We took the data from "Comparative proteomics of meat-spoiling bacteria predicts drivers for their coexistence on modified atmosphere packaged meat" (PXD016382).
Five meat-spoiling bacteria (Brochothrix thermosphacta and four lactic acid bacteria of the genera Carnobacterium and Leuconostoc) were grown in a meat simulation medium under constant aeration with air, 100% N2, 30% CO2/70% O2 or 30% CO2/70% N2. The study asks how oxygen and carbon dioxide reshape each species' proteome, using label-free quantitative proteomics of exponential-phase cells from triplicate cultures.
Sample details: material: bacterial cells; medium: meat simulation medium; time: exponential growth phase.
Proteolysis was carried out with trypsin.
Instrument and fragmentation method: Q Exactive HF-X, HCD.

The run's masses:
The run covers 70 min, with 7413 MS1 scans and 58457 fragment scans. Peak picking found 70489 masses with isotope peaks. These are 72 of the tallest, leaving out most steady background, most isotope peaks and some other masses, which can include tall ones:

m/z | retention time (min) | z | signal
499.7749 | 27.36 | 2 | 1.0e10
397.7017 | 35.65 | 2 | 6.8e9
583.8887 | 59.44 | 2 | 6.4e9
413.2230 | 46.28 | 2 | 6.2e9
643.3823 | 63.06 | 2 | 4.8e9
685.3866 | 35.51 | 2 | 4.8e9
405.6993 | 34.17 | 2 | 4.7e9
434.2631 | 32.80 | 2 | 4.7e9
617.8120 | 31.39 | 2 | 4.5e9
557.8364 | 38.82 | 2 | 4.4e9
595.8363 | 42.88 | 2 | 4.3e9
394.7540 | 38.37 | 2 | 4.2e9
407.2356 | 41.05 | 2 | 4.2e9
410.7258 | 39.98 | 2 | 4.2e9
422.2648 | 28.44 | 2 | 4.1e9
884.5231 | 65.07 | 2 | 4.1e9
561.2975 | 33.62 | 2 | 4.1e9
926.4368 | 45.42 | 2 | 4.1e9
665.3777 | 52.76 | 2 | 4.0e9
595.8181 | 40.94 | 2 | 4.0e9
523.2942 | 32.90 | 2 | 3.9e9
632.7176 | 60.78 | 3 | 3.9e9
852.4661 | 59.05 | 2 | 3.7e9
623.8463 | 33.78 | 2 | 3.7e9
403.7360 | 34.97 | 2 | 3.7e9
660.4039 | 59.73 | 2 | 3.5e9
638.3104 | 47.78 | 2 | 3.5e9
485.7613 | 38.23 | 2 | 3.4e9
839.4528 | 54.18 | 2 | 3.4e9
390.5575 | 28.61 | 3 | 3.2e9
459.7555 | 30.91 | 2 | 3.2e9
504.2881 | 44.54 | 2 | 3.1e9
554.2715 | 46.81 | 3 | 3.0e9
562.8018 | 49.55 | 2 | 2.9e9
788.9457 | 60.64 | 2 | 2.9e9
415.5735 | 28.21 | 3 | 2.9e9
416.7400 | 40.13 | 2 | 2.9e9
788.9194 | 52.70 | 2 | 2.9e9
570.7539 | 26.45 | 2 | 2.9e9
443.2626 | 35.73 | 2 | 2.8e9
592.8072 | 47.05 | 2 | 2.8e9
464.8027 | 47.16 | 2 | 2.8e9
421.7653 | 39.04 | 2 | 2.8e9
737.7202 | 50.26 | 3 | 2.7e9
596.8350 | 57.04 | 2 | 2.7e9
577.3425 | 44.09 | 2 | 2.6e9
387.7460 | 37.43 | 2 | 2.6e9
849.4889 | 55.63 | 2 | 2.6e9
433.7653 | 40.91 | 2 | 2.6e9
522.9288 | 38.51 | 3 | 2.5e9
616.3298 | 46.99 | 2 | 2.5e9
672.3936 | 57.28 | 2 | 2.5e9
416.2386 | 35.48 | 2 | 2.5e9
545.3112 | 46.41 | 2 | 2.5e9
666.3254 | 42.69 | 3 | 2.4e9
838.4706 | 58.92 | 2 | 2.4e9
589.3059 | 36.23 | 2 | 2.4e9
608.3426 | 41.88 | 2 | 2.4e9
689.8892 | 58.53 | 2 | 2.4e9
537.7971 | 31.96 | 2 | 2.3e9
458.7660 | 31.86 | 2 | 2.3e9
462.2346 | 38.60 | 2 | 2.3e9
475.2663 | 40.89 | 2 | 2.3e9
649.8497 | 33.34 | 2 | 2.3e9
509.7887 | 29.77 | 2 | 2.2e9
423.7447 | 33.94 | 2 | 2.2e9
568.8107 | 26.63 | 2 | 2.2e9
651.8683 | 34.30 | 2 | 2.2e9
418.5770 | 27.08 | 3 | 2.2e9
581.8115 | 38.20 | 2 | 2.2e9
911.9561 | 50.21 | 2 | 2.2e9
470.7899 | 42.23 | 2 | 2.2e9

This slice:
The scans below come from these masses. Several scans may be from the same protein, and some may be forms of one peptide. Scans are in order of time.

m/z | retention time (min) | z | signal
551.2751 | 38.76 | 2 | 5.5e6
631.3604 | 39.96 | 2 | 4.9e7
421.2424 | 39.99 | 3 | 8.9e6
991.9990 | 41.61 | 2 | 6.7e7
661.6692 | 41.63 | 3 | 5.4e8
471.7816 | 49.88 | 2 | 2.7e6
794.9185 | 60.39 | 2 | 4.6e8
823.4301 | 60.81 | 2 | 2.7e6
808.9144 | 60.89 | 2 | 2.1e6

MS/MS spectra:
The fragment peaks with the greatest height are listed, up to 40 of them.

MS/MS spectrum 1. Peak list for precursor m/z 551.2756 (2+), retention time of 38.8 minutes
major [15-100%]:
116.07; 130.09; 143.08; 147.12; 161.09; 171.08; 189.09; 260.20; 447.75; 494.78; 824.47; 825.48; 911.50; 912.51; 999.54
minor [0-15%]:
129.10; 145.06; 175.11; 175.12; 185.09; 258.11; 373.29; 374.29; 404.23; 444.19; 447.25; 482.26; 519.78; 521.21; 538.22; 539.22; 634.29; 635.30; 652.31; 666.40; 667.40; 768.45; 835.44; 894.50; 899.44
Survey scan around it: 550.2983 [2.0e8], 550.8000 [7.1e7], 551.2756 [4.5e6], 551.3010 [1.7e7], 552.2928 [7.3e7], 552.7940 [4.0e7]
Annotated peaks: 175.11: a2, 175.12: y1, 185.09: b2-18, 899.44: y7
Shortlist: {"TTEFM[Oxidation]SLTR": 0.35}
From: Large ribosomal subunit assembly factor BipA (typA, A0A1D2L7H3), if the peptide is right

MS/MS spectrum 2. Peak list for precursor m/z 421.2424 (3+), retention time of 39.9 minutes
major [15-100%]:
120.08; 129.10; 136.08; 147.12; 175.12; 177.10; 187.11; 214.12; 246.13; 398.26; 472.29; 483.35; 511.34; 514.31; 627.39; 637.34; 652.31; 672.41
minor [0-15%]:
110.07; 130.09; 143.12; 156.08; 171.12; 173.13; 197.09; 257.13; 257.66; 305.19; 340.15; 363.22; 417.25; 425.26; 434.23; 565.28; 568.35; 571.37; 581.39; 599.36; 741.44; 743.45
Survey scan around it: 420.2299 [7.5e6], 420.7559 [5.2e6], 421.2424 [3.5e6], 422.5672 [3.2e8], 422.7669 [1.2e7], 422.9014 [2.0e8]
Annotated peaks: 129.10: y1-18, 130.09: y1-17, 147.12: y1, 187.11: y2-17, 305.19: y3, 398.26: b4, 434.23: y4, 483.35: a5, 511.34: b5, 565.28: y5, 652.31: y6
Shortlist: {"RIGALVSMETGK": 0.99}
From: Large ribosomal subunit assembly factor BipA (typA, A0A1D2L7H3)
Further peaks fit a co-eluting peptide: VATVSLPR, charge 2, m/z 421.76; its peaks: 171.12: b2, 175.12: y1, 472.29: y4, 571.37: y5, 672.41: y6, 743.45: y7

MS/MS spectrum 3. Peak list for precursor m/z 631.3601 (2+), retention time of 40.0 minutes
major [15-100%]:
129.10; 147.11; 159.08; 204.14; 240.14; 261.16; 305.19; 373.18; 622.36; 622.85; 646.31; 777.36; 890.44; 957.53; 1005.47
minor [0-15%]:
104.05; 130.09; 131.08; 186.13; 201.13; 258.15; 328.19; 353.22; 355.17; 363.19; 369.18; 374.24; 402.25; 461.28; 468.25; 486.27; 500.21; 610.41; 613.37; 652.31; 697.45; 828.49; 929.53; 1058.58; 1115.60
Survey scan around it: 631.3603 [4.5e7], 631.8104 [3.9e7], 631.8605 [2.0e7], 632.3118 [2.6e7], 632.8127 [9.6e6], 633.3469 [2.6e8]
Same neutral mass as scan 2, at another charge and at about the same time. Recurring here: scan 2's y1, y3 and y6.
Annotated peaks: 104.05: Imm-M, 129.10: y1-18, 130.09: y1-17, 147.11: y1, 186.13: y2-18, 204.14: y2, 305.19: y3, 468.25: y9^2, 610.41: b6, 622.36: precursor-18^2, 622.85: precursor-17^2, 652.31: y6, 697.45: b7, 828.49: b8, 929.53: a9, 957.53: b9, 1058.58: b10, 1115.60: b11
Shortlist: {"RIGALVSMETGK": 0.99}
From: Large ribosomal subunit assembly factor BipA (typA, A0A1D2L7H3)
Further peaks fit a co-eluting peptide: GTVDIMPGESEK, charge 2, m/z 631.81; its peaks: 159.08: b2, 258.15: b3, 363.19: y3, 373.18: b4, 646.31: y6, 777.36: y7, 890.44: y8, 1005.47: y9

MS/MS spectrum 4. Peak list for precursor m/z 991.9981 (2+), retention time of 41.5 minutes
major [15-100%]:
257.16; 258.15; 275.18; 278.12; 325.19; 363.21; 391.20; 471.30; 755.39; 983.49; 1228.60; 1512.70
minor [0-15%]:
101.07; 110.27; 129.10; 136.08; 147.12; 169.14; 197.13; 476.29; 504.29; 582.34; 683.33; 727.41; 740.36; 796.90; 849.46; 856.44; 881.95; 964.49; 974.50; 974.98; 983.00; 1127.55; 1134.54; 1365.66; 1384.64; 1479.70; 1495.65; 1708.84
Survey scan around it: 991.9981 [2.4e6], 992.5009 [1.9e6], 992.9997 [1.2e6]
Annotated peaks: 101.07: Imm-Q, 129.10: y1-18, 136.08: Imm-Y, 147.12: y1, 169.14: internal PV-28, 197.13: internal PV, 257.16: y2-18, 258.15: y2-17, 275.18: y2, 278.12: b3, 325.19: internal QPV, 363.21: a4, 391.20: b4, 471.30: y4, 476.29: a5, 504.29: b5, 582.34: y5-17, 683.33: y11^2, 740.36: y12^2, 755.39: b7, 796.90: y13^2, 849.46: y7, 856.44: b8, 881.95: y15^2, 964.49: y8, 983.00: precursor-18^2, 983.49: precursor-17^2, 1127.55: y9, 1134.54: b10, 1228.60: y10, 1365.66: y11, 1384.64: b12, 1479.70: y12, 1512.70: b13
Shortlist: {"GYGIINHTYDSYQPVQK": 0.99}
From: Large ribosomal subunit assembly factor BipA (typA, A0A1D2L7H3)

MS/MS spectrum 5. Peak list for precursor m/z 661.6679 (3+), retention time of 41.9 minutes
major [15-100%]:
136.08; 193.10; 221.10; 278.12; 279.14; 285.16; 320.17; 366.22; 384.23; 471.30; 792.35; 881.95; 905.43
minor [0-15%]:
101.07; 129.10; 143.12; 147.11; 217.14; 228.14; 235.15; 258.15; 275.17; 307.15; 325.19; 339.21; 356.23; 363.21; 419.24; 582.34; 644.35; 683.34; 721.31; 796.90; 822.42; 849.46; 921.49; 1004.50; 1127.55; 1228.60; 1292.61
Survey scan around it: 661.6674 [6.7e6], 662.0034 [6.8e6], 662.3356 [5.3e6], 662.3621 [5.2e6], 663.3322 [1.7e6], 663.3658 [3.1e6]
Same neutral mass as scan 4, in a different charge state and at about the same time. Shared peaks include that scan's y2, y4, y7, y9, y10, y11^2, y13^2 and y15^2.
Annotated peaks: 101.07: Imm-Q, 129.10: y1-18, 136.08: Imm-Y, 147.11: y1, 193.10: a2, 221.10: b2, 228.14: internal IN, 258.15: y2-17, 275.17: y2, 278.12: b3, 325.19: internal QPV, 356.23: y3-18, 471.30: y4, 582.34: y5-17, 683.34: y11^2, 796.90: y13^2, 849.46: y7, 881.95: y15^2, 1127.55: y9, 1228.60: y10
Shortlist: {"GYGIINHTYDSYQPVQK": 0.99}
From: Large ribosomal subunit assembly factor BipA (typA, A0A1D2L7H3)

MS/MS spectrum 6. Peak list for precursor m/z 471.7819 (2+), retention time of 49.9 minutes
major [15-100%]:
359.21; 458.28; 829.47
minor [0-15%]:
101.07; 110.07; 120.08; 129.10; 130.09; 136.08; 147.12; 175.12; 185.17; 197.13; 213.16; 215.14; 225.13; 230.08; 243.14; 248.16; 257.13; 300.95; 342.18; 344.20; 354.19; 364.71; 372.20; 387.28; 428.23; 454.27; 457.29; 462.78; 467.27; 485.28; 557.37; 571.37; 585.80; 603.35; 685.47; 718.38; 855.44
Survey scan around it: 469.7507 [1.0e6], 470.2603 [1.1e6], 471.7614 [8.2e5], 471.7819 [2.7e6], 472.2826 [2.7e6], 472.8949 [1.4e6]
Annotated peaks: 120.08: Imm-F, 175.12: y1, 185.17: internal LV-28, 197.13: a2, 213.16: internal LV, 225.13: b2, 342.18: y3-17, 344.20: a3, 354.19: b3-18, 359.21: y3, 372.20: b3, 457.29: a4, 458.28: y4, 462.78: precursor-18^2, 467.27: b4-18, 485.28: b4, 571.37: y5, 829.47: y7
Shortlist: {"LQ[Ammonia-loss]FLVPSR": 0.70}
From: Large ribosomal subunit assembly factor BipA (typA, A0A1D2L7H3), if the peptide is right

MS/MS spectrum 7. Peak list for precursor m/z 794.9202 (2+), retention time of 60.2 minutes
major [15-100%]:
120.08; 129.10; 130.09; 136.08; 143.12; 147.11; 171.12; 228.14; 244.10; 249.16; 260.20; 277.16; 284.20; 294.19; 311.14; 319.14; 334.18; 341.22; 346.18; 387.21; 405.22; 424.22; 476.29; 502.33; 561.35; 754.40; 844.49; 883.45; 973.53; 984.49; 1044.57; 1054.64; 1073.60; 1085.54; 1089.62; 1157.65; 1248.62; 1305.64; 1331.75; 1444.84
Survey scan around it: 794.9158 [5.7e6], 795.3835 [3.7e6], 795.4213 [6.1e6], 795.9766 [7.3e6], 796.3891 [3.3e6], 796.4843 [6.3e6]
Annotated peaks: 120.08: Imm-F, 136.08: Imm-Y, 143.12: a2, 171.12: b2, 284.20: b3, 334.18: internal IGY, 341.22: b4, 476.29: y4, 754.40: y6, 883.45: y7, 984.49: y8, 1085.54: y9, 1248.62: y10, 1305.64: y11
Shortlist: {"GLIGYTTEFMSLTR": 0.99}
From: Large ribosomal subunit assembly factor BipA (typA, A0A1D2L7H3)

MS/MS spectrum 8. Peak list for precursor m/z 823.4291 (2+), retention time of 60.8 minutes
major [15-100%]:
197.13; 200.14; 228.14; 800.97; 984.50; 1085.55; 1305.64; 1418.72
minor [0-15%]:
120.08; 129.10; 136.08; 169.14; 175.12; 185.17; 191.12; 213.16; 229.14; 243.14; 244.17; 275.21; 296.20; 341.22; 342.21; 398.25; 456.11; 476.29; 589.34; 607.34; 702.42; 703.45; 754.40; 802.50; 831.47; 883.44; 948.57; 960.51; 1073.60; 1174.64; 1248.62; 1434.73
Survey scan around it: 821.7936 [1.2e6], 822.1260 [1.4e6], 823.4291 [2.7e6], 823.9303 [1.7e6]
Against scan 7, this peptide measures about 57.02 Da heavier. Shared peaks include that scan's y4, y6, y7, y8, y9, y10 and y11. Moved by the same mass: that scan's b2 to 228.14, b3 to 341.22, b4 to 398.25.
Annotated peaks: 120.08: Imm-F, 136.08: Imm-Y, 175.12: y1, 200.14: a2, 228.14: b2, 229.14: b2+i, 341.22: b3, 398.25: b4, 476.29: y4, 607.34: y5, 754.40: y6, 883.44: y7, 984.50: y8, 1085.55: y9, 1248.62: y10, 1305.64: y11, 1418.72: y12
Shortlist: {"[Carbamidomethyl]-GLIGYTTEFMSLTR": 0.70}
From: Large ribosomal subunit assembly factor BipA (typA, A0A1D2L7H3), if the peptide is right

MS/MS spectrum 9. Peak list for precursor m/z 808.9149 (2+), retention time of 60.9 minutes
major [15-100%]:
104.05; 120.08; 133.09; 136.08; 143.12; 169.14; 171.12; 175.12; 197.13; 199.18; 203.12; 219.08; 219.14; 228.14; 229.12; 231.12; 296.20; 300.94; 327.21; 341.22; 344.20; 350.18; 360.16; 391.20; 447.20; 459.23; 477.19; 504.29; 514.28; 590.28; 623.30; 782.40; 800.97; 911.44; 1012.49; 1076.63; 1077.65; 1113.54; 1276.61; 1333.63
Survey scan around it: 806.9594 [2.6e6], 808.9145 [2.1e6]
Compared with scan 7, the neutral mass is about 27.99 Da heavier. Recurring here: scan 7's b2 and b4. Shifted by that mass: scan 7's y6 to 782.40, y7 to 911.44, y8 to 1012.49, y10 to 1276.61, y11 to 1333.63.
Annotated peaks: 104.05: Imm-M, 120.08: Imm-F, 136.08: Imm-Y, 143.12: a2, 171.12: b2, 175.12: y1, 229.12: internal S[Formyl]L, 341.22: b4, 360.16: internal MS[Formyl]L, 504.29: b5, 782.40: y6, 911.44: y7, 1012.49: y8, 1113.54: b10, 1276.61: y10, 1333.63: y11
Shortlist: {"GLIGYTTEFMS[Formyl]LTR": 0.60, "GLIGYTTEFMSLT[Formyl]R": 0.25}
From: Large ribosomal subunit assembly factor BipA (typA, A0A1D2L7H3)

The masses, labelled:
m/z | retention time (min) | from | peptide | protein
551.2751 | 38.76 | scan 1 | TTEFM[Oxidation]SLTR (only a guess) | typA, if the peptide is right
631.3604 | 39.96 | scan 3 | RIGALVSMETGK | typA
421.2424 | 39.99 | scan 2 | RIGALVSMETGK | typA
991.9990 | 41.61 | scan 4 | GYGIINHTYDSYQPVQK | typA
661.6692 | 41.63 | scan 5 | GYGIINHTYDSYQPVQK | typA
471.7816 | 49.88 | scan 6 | LQ[Ammonia-loss]FLVPSR (uncertain) | typA, if the peptide is right
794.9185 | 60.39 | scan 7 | GLIGYTTEFMSLTR | typA
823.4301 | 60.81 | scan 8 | [Carbamidomethyl]-GLIGYTTEFMSLTR (uncertain) | typA, if the peptide is right
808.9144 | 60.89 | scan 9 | GLIGYTTEFMS[Formyl]LTR (site uncertain) | typA

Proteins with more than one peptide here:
- Scans 2, 3, 4, 5, 7 and 9: 3 peptides of Large ribosomal subunit assembly factor BipA (typA, A0A1D2L7H3). These scans cover residues 451-481 and 488-499 of its 609 residues. Scans 1, 6 and 8 may belong here too.